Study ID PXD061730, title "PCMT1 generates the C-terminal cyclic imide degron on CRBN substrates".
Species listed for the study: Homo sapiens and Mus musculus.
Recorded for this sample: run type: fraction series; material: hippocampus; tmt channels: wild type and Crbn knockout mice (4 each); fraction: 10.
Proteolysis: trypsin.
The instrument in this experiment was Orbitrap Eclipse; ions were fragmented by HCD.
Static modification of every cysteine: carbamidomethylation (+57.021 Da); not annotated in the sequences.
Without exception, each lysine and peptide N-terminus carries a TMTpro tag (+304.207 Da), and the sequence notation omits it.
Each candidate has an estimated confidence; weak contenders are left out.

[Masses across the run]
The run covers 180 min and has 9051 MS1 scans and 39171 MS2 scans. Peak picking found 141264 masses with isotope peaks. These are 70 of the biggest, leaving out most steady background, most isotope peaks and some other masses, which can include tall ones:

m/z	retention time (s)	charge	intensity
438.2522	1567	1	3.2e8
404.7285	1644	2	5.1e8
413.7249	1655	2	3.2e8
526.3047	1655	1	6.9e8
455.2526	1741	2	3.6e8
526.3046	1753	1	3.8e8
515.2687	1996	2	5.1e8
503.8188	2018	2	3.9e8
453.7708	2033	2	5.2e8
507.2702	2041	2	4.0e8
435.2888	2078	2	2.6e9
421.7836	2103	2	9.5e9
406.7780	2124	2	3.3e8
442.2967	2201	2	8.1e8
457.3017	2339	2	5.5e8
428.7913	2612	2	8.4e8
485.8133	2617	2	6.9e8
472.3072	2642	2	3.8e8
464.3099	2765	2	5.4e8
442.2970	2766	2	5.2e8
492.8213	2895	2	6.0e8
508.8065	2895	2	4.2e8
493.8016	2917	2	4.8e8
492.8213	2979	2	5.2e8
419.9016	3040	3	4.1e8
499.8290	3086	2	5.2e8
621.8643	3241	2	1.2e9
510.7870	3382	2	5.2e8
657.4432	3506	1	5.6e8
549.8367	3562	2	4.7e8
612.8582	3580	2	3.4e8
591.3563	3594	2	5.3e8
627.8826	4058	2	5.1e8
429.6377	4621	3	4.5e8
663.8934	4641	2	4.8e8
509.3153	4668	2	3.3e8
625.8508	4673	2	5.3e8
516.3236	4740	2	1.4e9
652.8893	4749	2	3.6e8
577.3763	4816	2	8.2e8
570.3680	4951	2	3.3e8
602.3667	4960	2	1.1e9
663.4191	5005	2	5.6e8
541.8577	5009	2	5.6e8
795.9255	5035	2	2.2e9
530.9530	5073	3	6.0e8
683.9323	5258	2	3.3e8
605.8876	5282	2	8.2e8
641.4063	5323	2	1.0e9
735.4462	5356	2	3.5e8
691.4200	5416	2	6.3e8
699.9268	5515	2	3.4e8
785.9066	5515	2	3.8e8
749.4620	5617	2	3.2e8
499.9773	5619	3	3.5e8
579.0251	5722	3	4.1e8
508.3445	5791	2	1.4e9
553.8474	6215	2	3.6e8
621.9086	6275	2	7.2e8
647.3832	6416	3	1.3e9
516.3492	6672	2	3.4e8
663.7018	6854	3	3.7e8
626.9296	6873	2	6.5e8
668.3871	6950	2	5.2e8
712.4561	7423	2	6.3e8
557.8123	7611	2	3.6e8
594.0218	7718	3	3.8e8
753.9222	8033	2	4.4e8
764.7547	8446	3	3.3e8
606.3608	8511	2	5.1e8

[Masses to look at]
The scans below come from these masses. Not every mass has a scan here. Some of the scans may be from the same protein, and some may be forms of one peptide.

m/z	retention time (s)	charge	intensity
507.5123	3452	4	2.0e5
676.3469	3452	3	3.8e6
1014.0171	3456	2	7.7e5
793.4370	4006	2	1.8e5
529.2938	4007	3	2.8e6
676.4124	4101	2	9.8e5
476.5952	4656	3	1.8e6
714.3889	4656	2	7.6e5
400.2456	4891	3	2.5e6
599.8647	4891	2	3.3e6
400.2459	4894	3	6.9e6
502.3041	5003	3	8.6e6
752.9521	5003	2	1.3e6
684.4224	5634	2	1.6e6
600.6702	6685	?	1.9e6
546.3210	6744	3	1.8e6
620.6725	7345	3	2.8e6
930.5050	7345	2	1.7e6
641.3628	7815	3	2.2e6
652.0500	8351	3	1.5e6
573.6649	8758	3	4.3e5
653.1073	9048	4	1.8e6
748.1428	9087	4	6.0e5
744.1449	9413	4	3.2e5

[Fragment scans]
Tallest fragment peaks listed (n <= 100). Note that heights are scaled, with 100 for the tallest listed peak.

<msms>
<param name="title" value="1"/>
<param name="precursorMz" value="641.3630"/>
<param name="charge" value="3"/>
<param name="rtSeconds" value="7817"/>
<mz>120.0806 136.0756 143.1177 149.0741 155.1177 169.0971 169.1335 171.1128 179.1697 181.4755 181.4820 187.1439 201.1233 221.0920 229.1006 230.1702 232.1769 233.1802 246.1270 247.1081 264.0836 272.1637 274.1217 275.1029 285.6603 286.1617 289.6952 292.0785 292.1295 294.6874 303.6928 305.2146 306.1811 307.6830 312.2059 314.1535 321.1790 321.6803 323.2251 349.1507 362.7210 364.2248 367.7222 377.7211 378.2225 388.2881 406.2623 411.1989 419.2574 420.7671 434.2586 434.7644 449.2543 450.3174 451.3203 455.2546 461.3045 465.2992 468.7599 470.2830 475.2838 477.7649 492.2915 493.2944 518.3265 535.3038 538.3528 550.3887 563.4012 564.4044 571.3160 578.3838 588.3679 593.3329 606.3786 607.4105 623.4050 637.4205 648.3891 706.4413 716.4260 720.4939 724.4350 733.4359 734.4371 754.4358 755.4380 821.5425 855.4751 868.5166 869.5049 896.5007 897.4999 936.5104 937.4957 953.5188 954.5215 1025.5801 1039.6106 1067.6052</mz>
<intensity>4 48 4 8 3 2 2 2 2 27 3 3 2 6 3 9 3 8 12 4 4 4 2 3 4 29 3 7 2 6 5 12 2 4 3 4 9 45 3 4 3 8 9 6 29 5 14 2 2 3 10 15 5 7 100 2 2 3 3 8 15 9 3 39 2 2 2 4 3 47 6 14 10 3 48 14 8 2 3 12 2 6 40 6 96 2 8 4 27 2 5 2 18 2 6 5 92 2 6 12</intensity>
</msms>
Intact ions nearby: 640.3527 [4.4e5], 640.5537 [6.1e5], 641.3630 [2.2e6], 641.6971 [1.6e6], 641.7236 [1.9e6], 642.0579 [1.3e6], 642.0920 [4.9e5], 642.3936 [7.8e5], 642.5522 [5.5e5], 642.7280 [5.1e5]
Best candidate: TSLQYGIMCLK (confidence 99%)
Assigned peaks:
y1: 451.3203
b4: 734.4371
b6: 954.5215
Y immonium: 136.0756
b3: 606.3786
y2: 564.4044
y3: 724.4350
b2: 493.2944
y4: 855.4751
b5: 897.4999
b2-H2O: 475.2838
b1: 406.2623
a3: 578.3838
int CL-CO: 246.1270
a4: 706.4413
b7: 1067.6052
whole tag: 305.2146
b3-H2O: 588.3679
int MC: 292.0785
a7: 1039.6106
b6-NH3: 937.4957
int YG: 221.0920
a5: 869.5049
int GI-CO: 143.1177
int MC-CO: 264.0836
int QYG: 349.1507
y3^2: 362.7210
a2: 465.2992
int QY: 292.1295
int GI: 171.1128
int CL: 274.1217
b4-H2O: 716.4260
int SL: 201.1233
b6-H2O: 936.5104
y6: 1025.5801
Probably mixed in: EHALLAYTLGVK (3+, m/z 641.72): y2 550.3887, b2 571.3160, y3 607.4105, y4 720.4939, b4 755.4380, y5 821.5425, b5 868.5166

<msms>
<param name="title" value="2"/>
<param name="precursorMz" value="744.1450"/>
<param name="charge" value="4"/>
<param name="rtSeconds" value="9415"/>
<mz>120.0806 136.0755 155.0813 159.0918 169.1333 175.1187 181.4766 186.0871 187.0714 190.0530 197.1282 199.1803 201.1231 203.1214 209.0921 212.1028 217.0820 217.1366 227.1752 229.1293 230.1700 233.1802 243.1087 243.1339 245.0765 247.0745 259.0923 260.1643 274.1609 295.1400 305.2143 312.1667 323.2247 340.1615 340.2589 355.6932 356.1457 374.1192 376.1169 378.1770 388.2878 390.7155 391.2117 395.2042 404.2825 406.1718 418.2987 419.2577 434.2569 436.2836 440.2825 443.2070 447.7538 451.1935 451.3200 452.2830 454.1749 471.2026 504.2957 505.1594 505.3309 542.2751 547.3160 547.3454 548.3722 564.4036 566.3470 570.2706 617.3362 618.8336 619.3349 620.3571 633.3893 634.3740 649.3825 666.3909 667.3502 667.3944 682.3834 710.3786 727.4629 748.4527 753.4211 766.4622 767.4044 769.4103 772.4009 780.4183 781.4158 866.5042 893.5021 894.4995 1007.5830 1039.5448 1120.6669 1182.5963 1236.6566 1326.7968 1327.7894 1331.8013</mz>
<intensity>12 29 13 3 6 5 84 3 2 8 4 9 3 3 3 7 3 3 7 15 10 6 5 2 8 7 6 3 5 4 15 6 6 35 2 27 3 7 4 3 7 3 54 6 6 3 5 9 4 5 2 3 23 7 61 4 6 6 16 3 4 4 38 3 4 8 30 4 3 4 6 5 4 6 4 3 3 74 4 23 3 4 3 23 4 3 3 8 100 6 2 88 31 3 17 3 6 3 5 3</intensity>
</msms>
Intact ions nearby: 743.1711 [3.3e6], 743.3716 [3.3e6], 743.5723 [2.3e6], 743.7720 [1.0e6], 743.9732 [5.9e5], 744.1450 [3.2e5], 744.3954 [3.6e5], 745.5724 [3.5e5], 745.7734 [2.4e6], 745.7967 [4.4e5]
Best candidate: NQYALLLIMDEEPGGQMVTDK (confidence 99%)
Assigned peaks:
b4: 781.4158
b5: 894.4995
y3: 667.3944
y1: 451.3200
b2: 547.3160
int PGGQ: 340.1615
b6: 1007.5830
y2: 566.3470
Y immonium: 136.0755
y4: 766.4622
b3: 710.3786
b7: 1120.6669
whole tag: 305.2143
int PG: 155.0813
int LL-CO: 199.1803
b1: 419.2577
int DE: 245.0765
int PGG: 212.1028
int LL: 227.1752
int DEE: 374.1192
int MD: 247.0745
int PGGQM: 471.2026
y9^2 iso1: 619.3349
int EE: 259.0923
y9: 1236.6566
a5: 866.5042
int GGQ: 243.1087
y9^2: 618.8336
int PGGQMV: 570.2706
a3: 682.3834
y3-H2O: 649.3825
y4-H2O: 748.4527
int MDE: 376.1169
int TD: 217.0820
int EEP: 356.1457
int MDEE: 505.1594
int VT: 201.1231
a4: 753.4211
int GQ: 186.0871
int LLL: 340.2589

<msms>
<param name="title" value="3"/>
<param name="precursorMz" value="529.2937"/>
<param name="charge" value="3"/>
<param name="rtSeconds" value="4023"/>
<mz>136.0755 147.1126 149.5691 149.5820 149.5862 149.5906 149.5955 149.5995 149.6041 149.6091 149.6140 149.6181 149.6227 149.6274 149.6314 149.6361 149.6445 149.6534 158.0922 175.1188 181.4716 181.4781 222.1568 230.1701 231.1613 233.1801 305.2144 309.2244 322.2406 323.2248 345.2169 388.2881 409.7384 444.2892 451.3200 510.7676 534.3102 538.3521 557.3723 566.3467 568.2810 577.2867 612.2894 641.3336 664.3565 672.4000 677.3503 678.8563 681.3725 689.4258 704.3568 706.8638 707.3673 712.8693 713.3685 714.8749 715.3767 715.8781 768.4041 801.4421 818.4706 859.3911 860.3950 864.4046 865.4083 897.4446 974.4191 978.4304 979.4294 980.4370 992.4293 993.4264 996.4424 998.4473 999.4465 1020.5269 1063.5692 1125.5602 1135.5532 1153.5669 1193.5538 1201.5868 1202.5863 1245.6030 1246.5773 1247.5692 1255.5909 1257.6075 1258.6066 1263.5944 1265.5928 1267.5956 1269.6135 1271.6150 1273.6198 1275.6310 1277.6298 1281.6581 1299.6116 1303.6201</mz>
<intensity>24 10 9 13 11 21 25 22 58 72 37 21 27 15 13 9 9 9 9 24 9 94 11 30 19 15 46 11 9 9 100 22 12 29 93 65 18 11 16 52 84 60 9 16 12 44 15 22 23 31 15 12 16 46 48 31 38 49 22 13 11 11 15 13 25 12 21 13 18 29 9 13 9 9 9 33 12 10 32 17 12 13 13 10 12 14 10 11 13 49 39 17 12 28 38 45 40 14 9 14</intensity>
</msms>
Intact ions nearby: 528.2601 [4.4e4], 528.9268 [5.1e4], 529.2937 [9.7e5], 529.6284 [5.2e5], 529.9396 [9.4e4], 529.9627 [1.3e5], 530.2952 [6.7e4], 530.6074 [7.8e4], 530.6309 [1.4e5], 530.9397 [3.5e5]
Best candidate: RLDESDDK (confidence 99%)
Assigned peaks:
b3^2: 345.2169
y1: 451.3200
b7^2: 568.2810
b6^2: 510.7676
y2: 566.3467
whole tag: 305.2144
b3-NH3: 672.4000
b6: 1020.5269
b7: 1135.5532
b3: 689.4258
y3: 681.3725
y4: 768.4041
b1^2: 231.1613
b2-NH3: 557.3723
b4-NH3: 801.4421
y5: 897.4446
b4^2: 409.7384
b4: 818.4706
y7: 1125.5602

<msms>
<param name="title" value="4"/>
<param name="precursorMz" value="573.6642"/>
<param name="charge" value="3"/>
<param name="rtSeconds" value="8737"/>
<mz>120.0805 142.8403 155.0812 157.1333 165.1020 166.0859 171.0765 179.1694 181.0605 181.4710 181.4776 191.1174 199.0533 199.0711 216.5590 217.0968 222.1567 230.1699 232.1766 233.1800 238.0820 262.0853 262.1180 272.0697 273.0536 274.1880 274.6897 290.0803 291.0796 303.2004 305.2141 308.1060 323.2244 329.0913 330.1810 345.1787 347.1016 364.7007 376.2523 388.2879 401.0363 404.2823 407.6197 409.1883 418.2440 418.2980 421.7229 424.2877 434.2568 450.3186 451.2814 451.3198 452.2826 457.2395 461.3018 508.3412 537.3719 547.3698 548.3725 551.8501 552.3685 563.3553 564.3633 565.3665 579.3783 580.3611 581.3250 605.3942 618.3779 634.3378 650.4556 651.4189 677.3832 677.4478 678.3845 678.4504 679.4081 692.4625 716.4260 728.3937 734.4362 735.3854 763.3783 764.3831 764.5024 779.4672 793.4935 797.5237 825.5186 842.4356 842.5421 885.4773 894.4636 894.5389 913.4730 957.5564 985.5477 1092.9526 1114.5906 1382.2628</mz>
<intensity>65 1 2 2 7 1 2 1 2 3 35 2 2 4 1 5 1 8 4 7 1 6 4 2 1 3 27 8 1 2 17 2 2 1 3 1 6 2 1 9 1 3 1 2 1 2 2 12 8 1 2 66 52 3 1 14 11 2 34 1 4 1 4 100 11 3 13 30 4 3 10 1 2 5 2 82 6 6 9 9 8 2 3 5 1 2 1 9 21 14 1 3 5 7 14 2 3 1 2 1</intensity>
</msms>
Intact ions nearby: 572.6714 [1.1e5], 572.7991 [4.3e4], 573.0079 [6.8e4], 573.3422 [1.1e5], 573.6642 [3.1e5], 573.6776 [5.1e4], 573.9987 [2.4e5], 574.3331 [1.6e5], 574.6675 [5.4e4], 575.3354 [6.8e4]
Best candidate: FLLFCEGPK (confidence 99%)
Assigned peaks:
b2: 565.3665
b3: 678.4504
y1: 451.3198
F immonium: 120.0805
b1: 452.2826
y2: 548.3725
y3: 605.3942
y2^2: 274.6897
b4: 825.5186
whole tag: 305.2141
a1: 424.2877
a2: 537.3719
a3: 650.4556
a4: 797.5237
y4-H2O: 716.4260
y4: 734.4362
int CE: 290.0803
int CEG: 347.1016
int CE-CO: 262.0853
y5: 894.4636
b5: 985.5477
int FC: 308.1060
int GP: 155.0812
y3^2: 303.2004
b6: 1114.5906
int CE-H2O: 272.0697
a5: 957.5564
int CEG-H2O: 329.0913

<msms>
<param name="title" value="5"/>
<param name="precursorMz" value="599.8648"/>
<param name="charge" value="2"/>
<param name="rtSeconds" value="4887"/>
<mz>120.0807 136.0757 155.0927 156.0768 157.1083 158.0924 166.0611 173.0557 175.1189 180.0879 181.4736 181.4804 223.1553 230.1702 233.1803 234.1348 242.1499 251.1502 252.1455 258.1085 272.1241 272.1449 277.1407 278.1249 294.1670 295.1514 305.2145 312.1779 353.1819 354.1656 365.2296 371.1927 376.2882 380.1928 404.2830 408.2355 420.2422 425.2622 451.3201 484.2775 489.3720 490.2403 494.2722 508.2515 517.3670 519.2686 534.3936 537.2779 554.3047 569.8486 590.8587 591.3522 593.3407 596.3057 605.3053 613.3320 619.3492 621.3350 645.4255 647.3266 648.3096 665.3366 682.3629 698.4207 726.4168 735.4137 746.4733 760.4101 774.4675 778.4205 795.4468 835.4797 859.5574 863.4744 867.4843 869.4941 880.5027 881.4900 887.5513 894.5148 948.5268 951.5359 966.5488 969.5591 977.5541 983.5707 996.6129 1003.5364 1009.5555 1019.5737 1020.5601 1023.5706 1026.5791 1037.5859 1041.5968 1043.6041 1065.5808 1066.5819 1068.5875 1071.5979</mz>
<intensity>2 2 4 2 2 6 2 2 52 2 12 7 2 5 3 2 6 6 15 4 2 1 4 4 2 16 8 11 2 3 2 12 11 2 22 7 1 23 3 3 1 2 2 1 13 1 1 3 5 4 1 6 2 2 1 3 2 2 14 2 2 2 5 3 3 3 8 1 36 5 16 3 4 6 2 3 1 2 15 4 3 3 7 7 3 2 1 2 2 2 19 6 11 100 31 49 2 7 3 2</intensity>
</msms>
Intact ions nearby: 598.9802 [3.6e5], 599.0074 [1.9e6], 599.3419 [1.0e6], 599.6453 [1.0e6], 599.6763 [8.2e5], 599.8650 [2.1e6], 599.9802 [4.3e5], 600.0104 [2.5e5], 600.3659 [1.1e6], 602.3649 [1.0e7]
Best candidate: VLQEIHR (confidence 95%)
Assigned peaks:
y1: 175.1189
b4: 774.4675
y3: 425.2622
b1: 404.2830
y2-NH3: 295.1514
y6: 795.4468
b5: 887.5513
b3: 645.4255
b2: 517.3670
int LQE: 371.1927
y2: 312.1779
a1: 376.2882
whole tag: 305.2145
a4: 746.4733
y3-NH3: 408.2355
prec-NH3^2: 591.3522
y1-NH3: 158.0924
y4: 554.3047
y6-NH3: 778.4205
y5: 682.3629
a5: 859.5574
y4-NH3: 537.2779
int LQEI: 484.2775
y5-NH3: 665.3366
y1-H2O: 157.1083
int EIH: 380.1928
y2-H2O: 294.1670
int LQE-H2O: 353.1819
int QEIH: 508.2515
prec-H2O^2: 590.8587
a2: 489.3720

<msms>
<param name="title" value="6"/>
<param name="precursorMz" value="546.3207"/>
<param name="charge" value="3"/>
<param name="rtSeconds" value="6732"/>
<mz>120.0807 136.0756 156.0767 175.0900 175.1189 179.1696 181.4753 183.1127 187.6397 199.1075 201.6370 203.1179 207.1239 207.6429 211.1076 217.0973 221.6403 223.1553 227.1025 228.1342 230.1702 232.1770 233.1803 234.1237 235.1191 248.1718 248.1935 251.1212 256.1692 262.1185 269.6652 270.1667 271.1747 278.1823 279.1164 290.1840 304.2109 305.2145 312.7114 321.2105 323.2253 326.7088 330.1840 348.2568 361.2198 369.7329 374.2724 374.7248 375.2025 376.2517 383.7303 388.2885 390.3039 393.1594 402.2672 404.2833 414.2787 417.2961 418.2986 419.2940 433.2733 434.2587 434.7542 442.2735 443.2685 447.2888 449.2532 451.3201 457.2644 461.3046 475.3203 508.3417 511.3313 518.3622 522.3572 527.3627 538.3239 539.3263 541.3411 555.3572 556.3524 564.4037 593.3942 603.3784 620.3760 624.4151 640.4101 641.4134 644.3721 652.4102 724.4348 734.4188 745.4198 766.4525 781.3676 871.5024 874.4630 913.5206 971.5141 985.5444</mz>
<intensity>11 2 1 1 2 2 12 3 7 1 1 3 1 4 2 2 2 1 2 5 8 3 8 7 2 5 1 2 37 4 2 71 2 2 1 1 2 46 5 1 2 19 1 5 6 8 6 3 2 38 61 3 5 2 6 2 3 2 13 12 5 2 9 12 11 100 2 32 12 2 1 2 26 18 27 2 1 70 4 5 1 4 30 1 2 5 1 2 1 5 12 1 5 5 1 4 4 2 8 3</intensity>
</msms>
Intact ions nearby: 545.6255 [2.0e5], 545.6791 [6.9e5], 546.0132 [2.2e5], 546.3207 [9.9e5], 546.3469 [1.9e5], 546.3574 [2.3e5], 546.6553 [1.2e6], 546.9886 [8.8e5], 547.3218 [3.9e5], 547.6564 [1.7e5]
Best candidate: PHINFMAAK (confidence 99%)
Assigned peaks:
b2^2: 270.1667
b2: 539.3263
b4^2: 383.7303
whole tag: 305.2145
y1: 451.3201
y3: 593.3942
y2: 522.3572
a2: 511.3313
b3^2: 326.7088
b5^2: 457.2644
y4: 724.4348
F immonium: 120.0807
int NF-CO: 234.1237
b1: 402.2672
a1: 374.2724
b4: 766.4525
a3: 624.4151
int IN: 228.1342
b3: 652.4102
int NF: 262.1185
y5: 871.5024
b4-H2O^2: 374.7248
y6: 985.5444
b5: 913.5206
int INF: 375.2025
int FM-CO: 251.1212
int NFM: 393.1594
int FM: 279.1164

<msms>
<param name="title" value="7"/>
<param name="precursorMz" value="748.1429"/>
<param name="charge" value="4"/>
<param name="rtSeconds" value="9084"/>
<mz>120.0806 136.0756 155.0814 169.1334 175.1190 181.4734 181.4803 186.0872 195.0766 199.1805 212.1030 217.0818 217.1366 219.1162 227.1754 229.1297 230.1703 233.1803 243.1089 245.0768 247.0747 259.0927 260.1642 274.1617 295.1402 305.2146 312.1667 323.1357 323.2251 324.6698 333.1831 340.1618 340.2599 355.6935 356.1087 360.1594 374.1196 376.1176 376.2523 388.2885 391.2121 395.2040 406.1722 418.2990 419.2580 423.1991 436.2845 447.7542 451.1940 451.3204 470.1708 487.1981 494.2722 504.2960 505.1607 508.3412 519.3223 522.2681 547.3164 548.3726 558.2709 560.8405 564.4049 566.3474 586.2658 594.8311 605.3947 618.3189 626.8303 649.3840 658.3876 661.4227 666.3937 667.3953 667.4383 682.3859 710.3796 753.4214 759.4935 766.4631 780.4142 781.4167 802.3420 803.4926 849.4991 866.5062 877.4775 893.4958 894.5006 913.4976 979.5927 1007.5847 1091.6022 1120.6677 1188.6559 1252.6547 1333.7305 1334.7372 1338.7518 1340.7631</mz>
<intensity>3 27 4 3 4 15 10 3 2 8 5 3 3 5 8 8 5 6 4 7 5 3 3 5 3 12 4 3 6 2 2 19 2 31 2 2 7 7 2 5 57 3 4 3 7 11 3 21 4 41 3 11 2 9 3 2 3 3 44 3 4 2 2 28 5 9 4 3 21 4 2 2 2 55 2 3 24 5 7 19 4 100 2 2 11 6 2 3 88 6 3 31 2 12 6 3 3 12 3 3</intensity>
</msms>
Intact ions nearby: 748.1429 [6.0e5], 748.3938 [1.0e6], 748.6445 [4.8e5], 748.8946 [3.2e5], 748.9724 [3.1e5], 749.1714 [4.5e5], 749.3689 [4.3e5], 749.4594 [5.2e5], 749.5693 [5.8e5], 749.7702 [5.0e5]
Against scan 2, the neutral mass is about 15.99 Da heavier. Shared peaks include scan 2's b4, b5, b6, b7, y1, y2, y3 and y4. Shifted by that mass, divided by the ion's charge: that scan's y9 to 1252.6547, y9^2 to 626.8303.
Best candidate: NQYALLLIMDEEPGGQM[Oxidation]VTDK (confidence 99%)
Assigned peaks:
b4: 781.4167
b5: 894.5006
y3: 667.3953
b2: 547.3164
y1: 451.3204
b6: 1007.5847
y2: 566.3474
Y immonium: 136.0756
b3: 710.3796
y9^2: 626.8303
y4: 766.4631
int PGGQ: 340.1618
b7: 1120.6677
whole tag: 305.2146
int PGGQM[Oxidation]: 487.1981
y5-CH4SO: 849.4991
y9-CH4SO^2: 594.8311
int LL: 227.1754
int LL-CO: 199.1805
b1: 419.2580
int DE: 245.0768
int DEE: 374.1196
int MDE: 376.1176
y9-CH4SO: 1188.6559
a5: 866.5062
y5: 913.4976
a4: 753.4214
int MD: 247.0747
int PGGQM[Oxidation]V: 586.2658
int PGG: 212.1030
int GGQ: 243.1089
int PG: 155.0814
y3-H2O: 649.3840
int TD: 217.0818
y9-NH3^2: 618.3189
a6: 979.5927
a3: 682.3859
int MDEE: 505.1607
y9: 1252.6547
int GQ: 186.0872
int EE: 259.0927
a2: 519.3223
int IMD: 360.1594
y8-CH4SO: 1091.6022
int LLL: 340.2599
b5-NH3: 877.4775
int DEE-H2O: 356.1087

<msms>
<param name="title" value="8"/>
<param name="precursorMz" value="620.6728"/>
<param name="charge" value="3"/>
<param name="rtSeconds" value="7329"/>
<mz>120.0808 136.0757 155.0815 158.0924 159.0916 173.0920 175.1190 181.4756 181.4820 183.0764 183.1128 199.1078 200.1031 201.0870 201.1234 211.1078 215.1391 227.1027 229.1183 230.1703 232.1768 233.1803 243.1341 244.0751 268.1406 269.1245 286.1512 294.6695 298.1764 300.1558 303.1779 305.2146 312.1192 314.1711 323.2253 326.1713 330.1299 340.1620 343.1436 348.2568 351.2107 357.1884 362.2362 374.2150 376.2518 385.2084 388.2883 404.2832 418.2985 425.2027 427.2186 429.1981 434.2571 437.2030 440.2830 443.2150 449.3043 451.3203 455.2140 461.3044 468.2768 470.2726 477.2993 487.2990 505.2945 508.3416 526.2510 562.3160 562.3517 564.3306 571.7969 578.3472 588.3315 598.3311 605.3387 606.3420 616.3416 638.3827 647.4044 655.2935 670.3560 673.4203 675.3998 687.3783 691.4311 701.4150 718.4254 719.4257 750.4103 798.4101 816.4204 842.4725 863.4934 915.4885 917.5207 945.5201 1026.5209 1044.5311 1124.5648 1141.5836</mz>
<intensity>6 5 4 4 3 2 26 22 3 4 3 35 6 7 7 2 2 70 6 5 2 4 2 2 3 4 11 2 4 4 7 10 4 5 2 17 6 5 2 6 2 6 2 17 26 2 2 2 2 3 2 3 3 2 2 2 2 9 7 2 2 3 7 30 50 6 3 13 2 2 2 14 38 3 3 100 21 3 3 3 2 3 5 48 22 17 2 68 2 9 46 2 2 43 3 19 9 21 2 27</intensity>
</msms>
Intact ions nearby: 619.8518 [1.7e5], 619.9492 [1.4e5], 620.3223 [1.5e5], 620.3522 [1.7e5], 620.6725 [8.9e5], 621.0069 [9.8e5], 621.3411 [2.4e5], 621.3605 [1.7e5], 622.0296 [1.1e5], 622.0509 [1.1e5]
Best candidate: AETLPEVEAELAQR (confidence 99%)
Assigned peaks:
b3: 606.3420
int PE: 227.1027
b4: 719.4257
b2: 505.2945
y6: 687.3783
y7: 816.4204
y8: 915.4885
b3-H2O: 588.3315
int PE-CO: 199.1078
y4: 487.2990
y10: 1141.5836
y1: 175.1190
b1: 376.2518
a4: 691.4311
y9: 1044.5311
y5: 616.3416
b6: 945.5201
int PEV: 326.1713
y3: 374.2150
b4-H2O: 701.4150
a3: 578.3472
y2-NH3: 286.1512
whole tag: 305.2146
y7-H2O: 798.4101
y9-H2O: 1026.5209
y2: 303.1779
int PEVE: 455.2140
int EA: 201.0870
a2: 477.2993
int EV-CO: 201.1234
int EV: 229.1183
y3-NH3: 357.1884
int AQ: 200.1031
int EAE: 330.1299
a1: 348.2568
int AEL: 314.1711
y1-NH3: 158.0924
int EAE-H2O: 312.1192
int VEA: 300.1558
int EA-H2O: 183.0764
int EVEA: 429.1981
y4-NH3: 470.2726
int PEVEAE: 655.2935
y5-H2O: 598.3311
int PEVEA: 526.2510
a6: 917.5207
y10-NH3: 1124.5648
int AELA: 385.2084
int EA-CO: 173.0920
int EL: 243.1341
int TL: 215.1391
y6-NH3: 670.3560
int EV-H2O: 211.1078
int EAEL: 443.2150

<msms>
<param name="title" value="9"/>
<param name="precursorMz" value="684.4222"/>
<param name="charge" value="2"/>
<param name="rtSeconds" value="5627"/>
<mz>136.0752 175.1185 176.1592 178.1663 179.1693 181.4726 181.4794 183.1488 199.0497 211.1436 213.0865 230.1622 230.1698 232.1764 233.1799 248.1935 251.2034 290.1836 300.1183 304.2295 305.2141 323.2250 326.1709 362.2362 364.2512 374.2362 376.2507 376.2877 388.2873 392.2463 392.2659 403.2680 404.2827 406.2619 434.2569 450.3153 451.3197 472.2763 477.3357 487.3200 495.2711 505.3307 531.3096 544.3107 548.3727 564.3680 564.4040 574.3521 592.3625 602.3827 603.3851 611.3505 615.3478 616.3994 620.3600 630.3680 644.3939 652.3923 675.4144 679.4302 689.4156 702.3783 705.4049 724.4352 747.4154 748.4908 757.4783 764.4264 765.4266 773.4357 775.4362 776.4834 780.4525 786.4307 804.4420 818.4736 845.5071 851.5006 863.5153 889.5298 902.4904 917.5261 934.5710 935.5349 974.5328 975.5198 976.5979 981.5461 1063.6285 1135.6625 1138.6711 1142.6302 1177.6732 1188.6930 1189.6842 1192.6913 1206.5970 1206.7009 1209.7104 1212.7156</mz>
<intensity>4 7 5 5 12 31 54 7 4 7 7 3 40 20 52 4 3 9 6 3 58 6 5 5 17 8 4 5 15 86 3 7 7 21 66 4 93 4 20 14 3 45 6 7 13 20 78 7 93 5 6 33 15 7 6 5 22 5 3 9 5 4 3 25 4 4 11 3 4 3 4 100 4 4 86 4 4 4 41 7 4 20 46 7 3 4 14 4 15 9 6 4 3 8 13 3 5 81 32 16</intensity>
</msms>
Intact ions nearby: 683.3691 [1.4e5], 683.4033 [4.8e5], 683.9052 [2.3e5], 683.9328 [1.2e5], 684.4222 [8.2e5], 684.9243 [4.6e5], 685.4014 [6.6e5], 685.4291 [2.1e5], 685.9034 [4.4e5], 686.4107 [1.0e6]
Best candidate: SLSPDLK (confidence 90%)
Assigned peaks:
y4: 776.4834
y1: 451.3197
b3: 592.3625
b5: 804.4420
b1: 392.2463
y2: 564.4040
whole tag: 305.2141
b2: 505.3307
y5: 863.5153
a2: 477.3357
b6: 917.5261
a3: 564.3680
a1: 364.2512
b2-H2O: 487.3200
y6: 976.5979
y3: 679.4302
b3-H2O: 574.3521
int PD: 213.0865
a6: 889.5298
int SPD: 300.1183
int PDL: 326.1709
b4: 689.4156
b5-H2O: 786.4307
y5-H2O: 845.5071
prec-H2O^2: 675.4144

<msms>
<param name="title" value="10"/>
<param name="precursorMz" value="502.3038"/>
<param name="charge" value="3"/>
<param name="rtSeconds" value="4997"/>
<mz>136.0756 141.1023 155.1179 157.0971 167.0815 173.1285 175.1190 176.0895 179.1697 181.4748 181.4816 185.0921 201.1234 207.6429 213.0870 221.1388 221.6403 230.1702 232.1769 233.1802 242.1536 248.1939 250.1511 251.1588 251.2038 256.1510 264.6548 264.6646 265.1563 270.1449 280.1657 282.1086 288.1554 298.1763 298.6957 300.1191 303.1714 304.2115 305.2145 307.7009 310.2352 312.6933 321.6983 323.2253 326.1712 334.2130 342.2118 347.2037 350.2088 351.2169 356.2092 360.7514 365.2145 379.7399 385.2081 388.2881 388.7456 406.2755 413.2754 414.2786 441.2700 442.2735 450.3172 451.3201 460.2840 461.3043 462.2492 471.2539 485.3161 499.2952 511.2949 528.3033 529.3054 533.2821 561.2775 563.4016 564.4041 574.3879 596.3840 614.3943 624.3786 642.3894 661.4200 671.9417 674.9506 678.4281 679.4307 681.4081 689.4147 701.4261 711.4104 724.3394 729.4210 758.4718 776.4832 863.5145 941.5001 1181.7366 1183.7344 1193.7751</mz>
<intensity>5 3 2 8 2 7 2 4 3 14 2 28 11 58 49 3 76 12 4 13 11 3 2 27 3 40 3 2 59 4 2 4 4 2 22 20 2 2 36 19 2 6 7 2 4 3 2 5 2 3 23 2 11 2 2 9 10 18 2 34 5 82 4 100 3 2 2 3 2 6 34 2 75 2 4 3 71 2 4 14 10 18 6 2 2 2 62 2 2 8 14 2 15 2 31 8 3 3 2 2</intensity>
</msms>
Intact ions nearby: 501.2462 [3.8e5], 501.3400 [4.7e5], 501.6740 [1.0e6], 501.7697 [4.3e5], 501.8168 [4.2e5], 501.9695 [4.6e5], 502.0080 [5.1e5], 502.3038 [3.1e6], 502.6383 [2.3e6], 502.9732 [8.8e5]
Relative to scan 9, the neutral mass is about 137.06 Da heavier. Recurring here: that scan's y1, y2, y3, y4 and y5. Moved by the same mass: that scan's b1 to 529.3054 (b2 here), b2 to 642.3894 (b3 here), b3 to 729.4210 (b4 here), b5 to 941.5001 (b6 here).
Best candidate: HSLSPDLK (confidence 99%)
Assigned peaks:
y1: 451.3201
b1: 442.2735
b1^2: 221.6403
b2: 529.3054
y2: 564.4041
y3: 679.4307
b2^2: 265.1563
int PD: 213.0870
b2-H2O^2: 256.1510
whole tag: 305.2145
a1: 414.2786
b2-H2O: 511.2949
y4: 776.4832
int SP: 185.0921
b4-H2O^2: 356.2092
int SPD: 300.1191
b3: 642.3894
b4: 729.4210
b4-H2O: 711.4104
a3: 614.3943
b4^2: 365.2145
int SL: 201.1234
b3-H2O: 624.3786
y4^2: 388.7456
y5: 863.5145
a4: 701.4261
int SP-CO: 157.0971
int SL-CO: 173.1285
b3^2: 321.6983
b3-H2O^2: 312.6933
y3-H2O: 661.4200
int PDL: 326.1712
int SLS: 288.1554
int SPD-H2O: 282.1086
int SLS-H2O: 270.1449
b6: 941.5001
b6^2: 471.2539
int SP-H2O: 167.0815
int SLSP: 385.2081
y4-H2O: 758.4718
y4-H2O^2: 379.7399
int LSP: 298.1763
b6-H2O^2: 462.2492
int LSP-H2O: 280.1657

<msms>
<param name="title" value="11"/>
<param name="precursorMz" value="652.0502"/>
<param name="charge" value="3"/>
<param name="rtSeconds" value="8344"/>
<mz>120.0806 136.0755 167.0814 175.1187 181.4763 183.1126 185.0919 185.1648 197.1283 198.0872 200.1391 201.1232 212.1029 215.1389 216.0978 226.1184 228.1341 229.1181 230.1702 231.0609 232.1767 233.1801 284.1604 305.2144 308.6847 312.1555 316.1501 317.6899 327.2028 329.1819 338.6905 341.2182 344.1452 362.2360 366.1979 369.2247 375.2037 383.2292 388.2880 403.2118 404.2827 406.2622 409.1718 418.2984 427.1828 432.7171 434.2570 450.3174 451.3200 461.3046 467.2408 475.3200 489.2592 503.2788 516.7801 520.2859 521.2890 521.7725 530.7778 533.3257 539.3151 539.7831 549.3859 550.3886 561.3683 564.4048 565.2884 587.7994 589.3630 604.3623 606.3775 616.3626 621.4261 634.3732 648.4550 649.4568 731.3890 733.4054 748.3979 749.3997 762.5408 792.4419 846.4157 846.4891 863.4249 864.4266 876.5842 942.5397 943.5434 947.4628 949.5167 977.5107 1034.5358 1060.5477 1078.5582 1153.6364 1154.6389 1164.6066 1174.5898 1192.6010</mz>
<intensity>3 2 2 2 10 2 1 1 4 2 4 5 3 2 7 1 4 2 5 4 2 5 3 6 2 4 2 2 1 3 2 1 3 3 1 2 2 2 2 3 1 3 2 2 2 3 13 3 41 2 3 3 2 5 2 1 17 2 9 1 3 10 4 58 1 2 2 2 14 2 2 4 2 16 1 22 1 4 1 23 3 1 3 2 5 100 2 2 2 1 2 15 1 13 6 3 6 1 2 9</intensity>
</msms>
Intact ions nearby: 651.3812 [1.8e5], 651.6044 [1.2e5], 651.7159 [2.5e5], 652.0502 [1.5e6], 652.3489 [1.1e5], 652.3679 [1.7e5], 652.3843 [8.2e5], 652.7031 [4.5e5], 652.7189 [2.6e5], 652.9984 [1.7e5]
Best candidate: ESLDDLTNLVVK (confidence 99%)
Assigned peaks:
b5: 864.4266
y2: 550.3886
y1: 451.3200
b4: 749.3997
y3: 649.4568
b2: 521.2890
b3: 634.3732
b6: 977.5107
b7-H2O: 1060.5477
b1: 434.2570
b8: 1192.6010
int TN: 216.0978
whole tag: 305.2144
b7: 1078.5582
b2-H2O: 503.2788
int SL: 201.1232
int NL-CO: 200.1391
int DD: 231.0609
b3-H2O: 616.3626
int NL: 228.1341
int LT-H2O: 197.1283
int LTN: 329.1819
b5-H2O: 846.4157
int LDD: 344.1452
y4: 762.5408
a1: 406.2622
a3: 606.3775
int SL-H2O: 183.1126
b8-H2O: 1174.5898
a6: 949.5167
int LD: 229.1181
int LT: 215.1389
y5: 876.5842
int TN-H2O: 198.0872
int SLD: 316.1501
b4-H2O: 731.3890
a8: 1164.6066
int NLV: 327.2028

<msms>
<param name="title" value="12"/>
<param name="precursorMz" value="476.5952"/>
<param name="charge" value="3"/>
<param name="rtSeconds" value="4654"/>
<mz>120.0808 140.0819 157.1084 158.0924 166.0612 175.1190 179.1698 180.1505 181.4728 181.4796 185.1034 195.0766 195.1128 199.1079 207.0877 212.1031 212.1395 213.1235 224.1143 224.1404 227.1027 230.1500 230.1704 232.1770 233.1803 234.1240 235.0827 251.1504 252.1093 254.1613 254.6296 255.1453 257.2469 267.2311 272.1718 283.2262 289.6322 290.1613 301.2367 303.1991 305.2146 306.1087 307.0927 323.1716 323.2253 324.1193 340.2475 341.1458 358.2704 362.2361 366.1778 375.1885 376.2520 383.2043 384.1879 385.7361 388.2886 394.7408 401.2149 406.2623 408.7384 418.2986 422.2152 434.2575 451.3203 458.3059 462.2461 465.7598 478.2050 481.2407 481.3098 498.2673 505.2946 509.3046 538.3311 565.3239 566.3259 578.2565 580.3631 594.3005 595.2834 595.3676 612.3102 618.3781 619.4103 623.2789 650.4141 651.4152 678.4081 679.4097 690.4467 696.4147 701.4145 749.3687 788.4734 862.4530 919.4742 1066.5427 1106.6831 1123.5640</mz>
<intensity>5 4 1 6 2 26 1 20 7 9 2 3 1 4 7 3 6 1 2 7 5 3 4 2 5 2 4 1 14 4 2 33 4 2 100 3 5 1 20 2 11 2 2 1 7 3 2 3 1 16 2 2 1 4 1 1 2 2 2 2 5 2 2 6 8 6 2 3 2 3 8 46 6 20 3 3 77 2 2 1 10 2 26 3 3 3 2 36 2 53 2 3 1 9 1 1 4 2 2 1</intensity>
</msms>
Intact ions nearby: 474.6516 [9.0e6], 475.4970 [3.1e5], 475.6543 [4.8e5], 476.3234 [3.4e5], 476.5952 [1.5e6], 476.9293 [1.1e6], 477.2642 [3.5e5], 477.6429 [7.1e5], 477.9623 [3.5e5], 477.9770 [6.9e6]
Best candidate: GFGLHNPEPR (confidence 99%)
Assigned peaks:
y2: 272.1718
b3: 566.3259
b4: 679.4097
y4: 498.2673
a4: 651.4152
y2-NH3: 255.1453
y1: 175.1190
y5: 612.3102
b2: 509.3046
b1: 362.2361
int HN: 252.1093
whole tag: 305.2146
y5-NH3: 595.2834
y6: 749.3687
a2: 481.3098
y1-NH3: 158.0924
F immonium: 120.0808
int PE: 227.1027
b5^2: 408.7384
y3-H2O: 383.2043
y2-H2O: 254.1613
int PE-CO: 199.1079
y8: 919.4742
int NP: 212.1031
a3: 538.3311
b6^2: 465.7598
y4-NH3: 481.2407
int NPE: 341.1458
y3: 401.2149
y9: 1066.5427
int LHNP: 462.2461
y6^2: 375.1885
int HN-CO: 224.1143
int GLHN: 422.2152
int HNPE: 478.2050
int LH: 251.1504
y7: 862.4530
y1-H2O: 157.1084
y5-H2O: 594.3005
y3-NH3: 384.1879

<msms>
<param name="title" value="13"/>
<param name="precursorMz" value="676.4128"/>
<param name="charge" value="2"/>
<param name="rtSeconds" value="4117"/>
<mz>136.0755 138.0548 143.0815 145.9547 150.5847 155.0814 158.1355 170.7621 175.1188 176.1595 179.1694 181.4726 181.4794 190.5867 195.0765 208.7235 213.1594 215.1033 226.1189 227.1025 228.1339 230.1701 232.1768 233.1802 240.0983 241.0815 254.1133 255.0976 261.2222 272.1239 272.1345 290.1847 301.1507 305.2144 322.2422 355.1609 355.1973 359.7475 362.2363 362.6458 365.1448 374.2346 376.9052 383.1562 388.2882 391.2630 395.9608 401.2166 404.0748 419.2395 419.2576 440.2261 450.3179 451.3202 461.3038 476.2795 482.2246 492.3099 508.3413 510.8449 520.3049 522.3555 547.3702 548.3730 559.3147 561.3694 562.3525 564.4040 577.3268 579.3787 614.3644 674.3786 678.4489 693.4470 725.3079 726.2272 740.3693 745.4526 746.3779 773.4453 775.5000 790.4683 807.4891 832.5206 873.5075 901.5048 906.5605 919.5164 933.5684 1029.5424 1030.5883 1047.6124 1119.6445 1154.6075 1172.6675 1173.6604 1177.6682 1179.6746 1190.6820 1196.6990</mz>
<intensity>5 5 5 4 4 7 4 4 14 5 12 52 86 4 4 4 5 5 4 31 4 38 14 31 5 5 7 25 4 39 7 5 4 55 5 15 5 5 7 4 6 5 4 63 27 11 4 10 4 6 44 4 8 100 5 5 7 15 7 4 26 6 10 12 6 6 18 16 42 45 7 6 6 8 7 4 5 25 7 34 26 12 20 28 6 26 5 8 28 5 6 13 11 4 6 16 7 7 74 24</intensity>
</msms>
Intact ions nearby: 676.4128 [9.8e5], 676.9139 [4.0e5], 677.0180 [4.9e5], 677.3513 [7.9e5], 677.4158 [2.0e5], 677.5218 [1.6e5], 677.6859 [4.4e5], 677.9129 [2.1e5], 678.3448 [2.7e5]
Best candidate: NTGPVQK (confidence 99%)
Assigned peaks:
y1: 451.3202
whole tag: 305.2144
y2: 579.3787
b1: 419.2576
b3: 577.3268
b5: 773.4453
y6: 933.5684
y5: 832.5206
y4: 775.5000
b2: 520.3049
b6: 901.5048
a5: 745.4526
y2-NH3: 562.3525
a2: 492.3099
a1: 391.2630
y2-H2O: 561.3694
b4: 674.3786
a6: 873.5075
b3-H2O: 559.3147
y3: 678.4489
int TGPV: 355.1973

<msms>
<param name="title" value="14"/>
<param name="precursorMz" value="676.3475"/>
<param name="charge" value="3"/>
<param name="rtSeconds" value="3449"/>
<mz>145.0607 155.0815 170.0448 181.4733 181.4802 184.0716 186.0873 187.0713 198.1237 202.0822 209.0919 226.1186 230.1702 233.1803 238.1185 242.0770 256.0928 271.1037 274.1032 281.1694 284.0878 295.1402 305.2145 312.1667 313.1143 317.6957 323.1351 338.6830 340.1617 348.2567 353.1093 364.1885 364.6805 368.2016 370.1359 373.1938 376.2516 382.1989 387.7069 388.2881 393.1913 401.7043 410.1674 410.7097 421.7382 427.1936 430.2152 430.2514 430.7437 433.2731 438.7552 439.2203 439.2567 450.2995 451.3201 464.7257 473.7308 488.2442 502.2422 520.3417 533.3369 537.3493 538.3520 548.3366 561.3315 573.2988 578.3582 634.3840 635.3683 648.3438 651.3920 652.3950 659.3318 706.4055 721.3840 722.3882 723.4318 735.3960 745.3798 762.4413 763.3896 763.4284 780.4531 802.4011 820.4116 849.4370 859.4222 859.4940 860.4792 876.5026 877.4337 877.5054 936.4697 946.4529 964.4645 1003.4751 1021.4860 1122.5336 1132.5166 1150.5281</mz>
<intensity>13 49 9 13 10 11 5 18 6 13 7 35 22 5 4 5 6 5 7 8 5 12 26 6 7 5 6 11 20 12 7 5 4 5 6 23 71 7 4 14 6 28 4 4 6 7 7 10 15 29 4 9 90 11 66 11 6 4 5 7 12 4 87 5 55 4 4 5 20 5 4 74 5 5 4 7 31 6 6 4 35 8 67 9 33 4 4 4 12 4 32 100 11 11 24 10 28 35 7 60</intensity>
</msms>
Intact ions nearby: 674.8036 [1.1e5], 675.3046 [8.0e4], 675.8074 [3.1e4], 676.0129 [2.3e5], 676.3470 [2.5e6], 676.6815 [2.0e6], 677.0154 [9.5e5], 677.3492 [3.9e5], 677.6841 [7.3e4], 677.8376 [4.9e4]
Best candidate: AGQDSGGSGEPGANSK (confidence 99%)
Assigned peaks:
y6: 877.5054
y6^2: 439.2567
y2: 538.3520
y3: 652.3950
b1: 376.2516
y5: 780.4531
y1: 451.3201
b10: 1150.5281
b3: 561.3315
int PG: 155.0815
int PGA: 226.1186
a10: 1122.5336
b5: 763.3896
b6: 820.4116
b7: 877.4337
y4: 723.4318
b2: 433.2731
b9: 1021.4860
whole tag: 305.2145
b8: 964.4645
y3-NH3: 635.3683
int PGAN: 340.1617
int GE: 187.0713
y6-NH3^2: 430.7437
int SG: 145.0607
int NS: 202.0822
y6-NH3: 860.4792
a3: 533.3369
a1: 348.2567
a8: 936.4697
int NS-H2O: 184.0716
b8-H2O: 946.4529
b9-H2O: 1003.4751
y6-H2O^2: 430.2514
b6-H2O: 802.4011
y5-NH3: 763.4284
y2-H2O: 520.3417
int PGANS: 427.1936
int SGE: 274.1032
b10-H2O: 1132.5166
a5: 735.3960
b5-H2O: 745.3798
int SGE-H2O: 256.0928
y3-H2O: 634.3840
b4-NH3: 659.3318
y3-H2O^2: 317.6957
y4-NH3: 706.4055
int GQ: 186.0873
y6-H2O: 859.4940
y5-H2O: 762.4413
a7: 849.4370
b7-H2O: 859.4222

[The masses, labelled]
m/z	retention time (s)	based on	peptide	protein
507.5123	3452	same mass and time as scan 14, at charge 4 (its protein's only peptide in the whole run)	AGQDSGGSGEPGANSK	Smpd3 (rests on one peptide)
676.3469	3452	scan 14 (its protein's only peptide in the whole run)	AGQDSGGSGEPGANSK	Smpd3 (rests on one peptide)
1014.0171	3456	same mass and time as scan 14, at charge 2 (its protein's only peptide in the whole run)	AGQDSGGSGEPGANSK	Smpd3 (rests on one peptide)
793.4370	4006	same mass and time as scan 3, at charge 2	RLDESDDK	Ppfia2
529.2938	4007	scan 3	RLDESDDK	Ppfia2
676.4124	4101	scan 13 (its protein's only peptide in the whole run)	NTGPVQK	Senp7 (rests on one peptide)
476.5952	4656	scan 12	GFGLHNPEPR	Dpp10
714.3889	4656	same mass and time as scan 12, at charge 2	GFGLHNPEPR	Dpp10
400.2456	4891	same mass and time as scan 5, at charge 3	VLQEIHR	Dpp10
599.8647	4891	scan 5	VLQEIHR	Dpp10
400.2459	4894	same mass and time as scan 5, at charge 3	VLQEIHR	Dpp10
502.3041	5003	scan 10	HSLSPDLK	Dpp10
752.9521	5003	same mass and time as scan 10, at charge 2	HSLSPDLK	Dpp10
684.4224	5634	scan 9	SLSPDLK	Dpp10 (or a close relative)
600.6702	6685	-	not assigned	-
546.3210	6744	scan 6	PHINFMAAK	Ide
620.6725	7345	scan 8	AETLPEVEAELAQR	Ppfia2 (or a close relative)
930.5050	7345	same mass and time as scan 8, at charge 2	AETLPEVEAELAQR	Ppfia2 (or a close relative)
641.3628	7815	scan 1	TSLQYGIMCLK	Ppfia2 (or a close relative)
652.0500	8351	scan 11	ESLDDLTNLVVK	Ide
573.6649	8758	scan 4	FLLFCEGPK	Dpp10
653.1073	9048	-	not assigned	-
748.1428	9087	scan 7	NQYALLLIMDEEPGGQM[Oxidation]VTDK	Dpp10
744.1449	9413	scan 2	NQYALLLIMDEEPGGQMVTDK	Dpp10

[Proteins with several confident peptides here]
- Scans 1, 3 and 8: 3 peptides of Liprin-alpha-2 (Ppfia2, Q8BSS9). These scans cover residues 403-416, 1072-1082 and 1182-1189 of its 1257 residues. 2 of the peptides could also come from a close relative.
- Scans 2, 4, 5, 7, 9, 10 and 12: 6 peptides of Inactive dipeptidyl peptidase 10 (Dpp10, Q6NXK7). These scans cover residues 79-88, 131-138, 490-498, 560-580 and 612-618 of its 797 residues. 1 of the peptides could also come from a close relative.
- Scans 6 and 11: 2 peptides of Insulin-degrading enzyme (Ide, Q9JHR7). These scans cover residues 262-273 and 1010-1018 of its 1019 residues.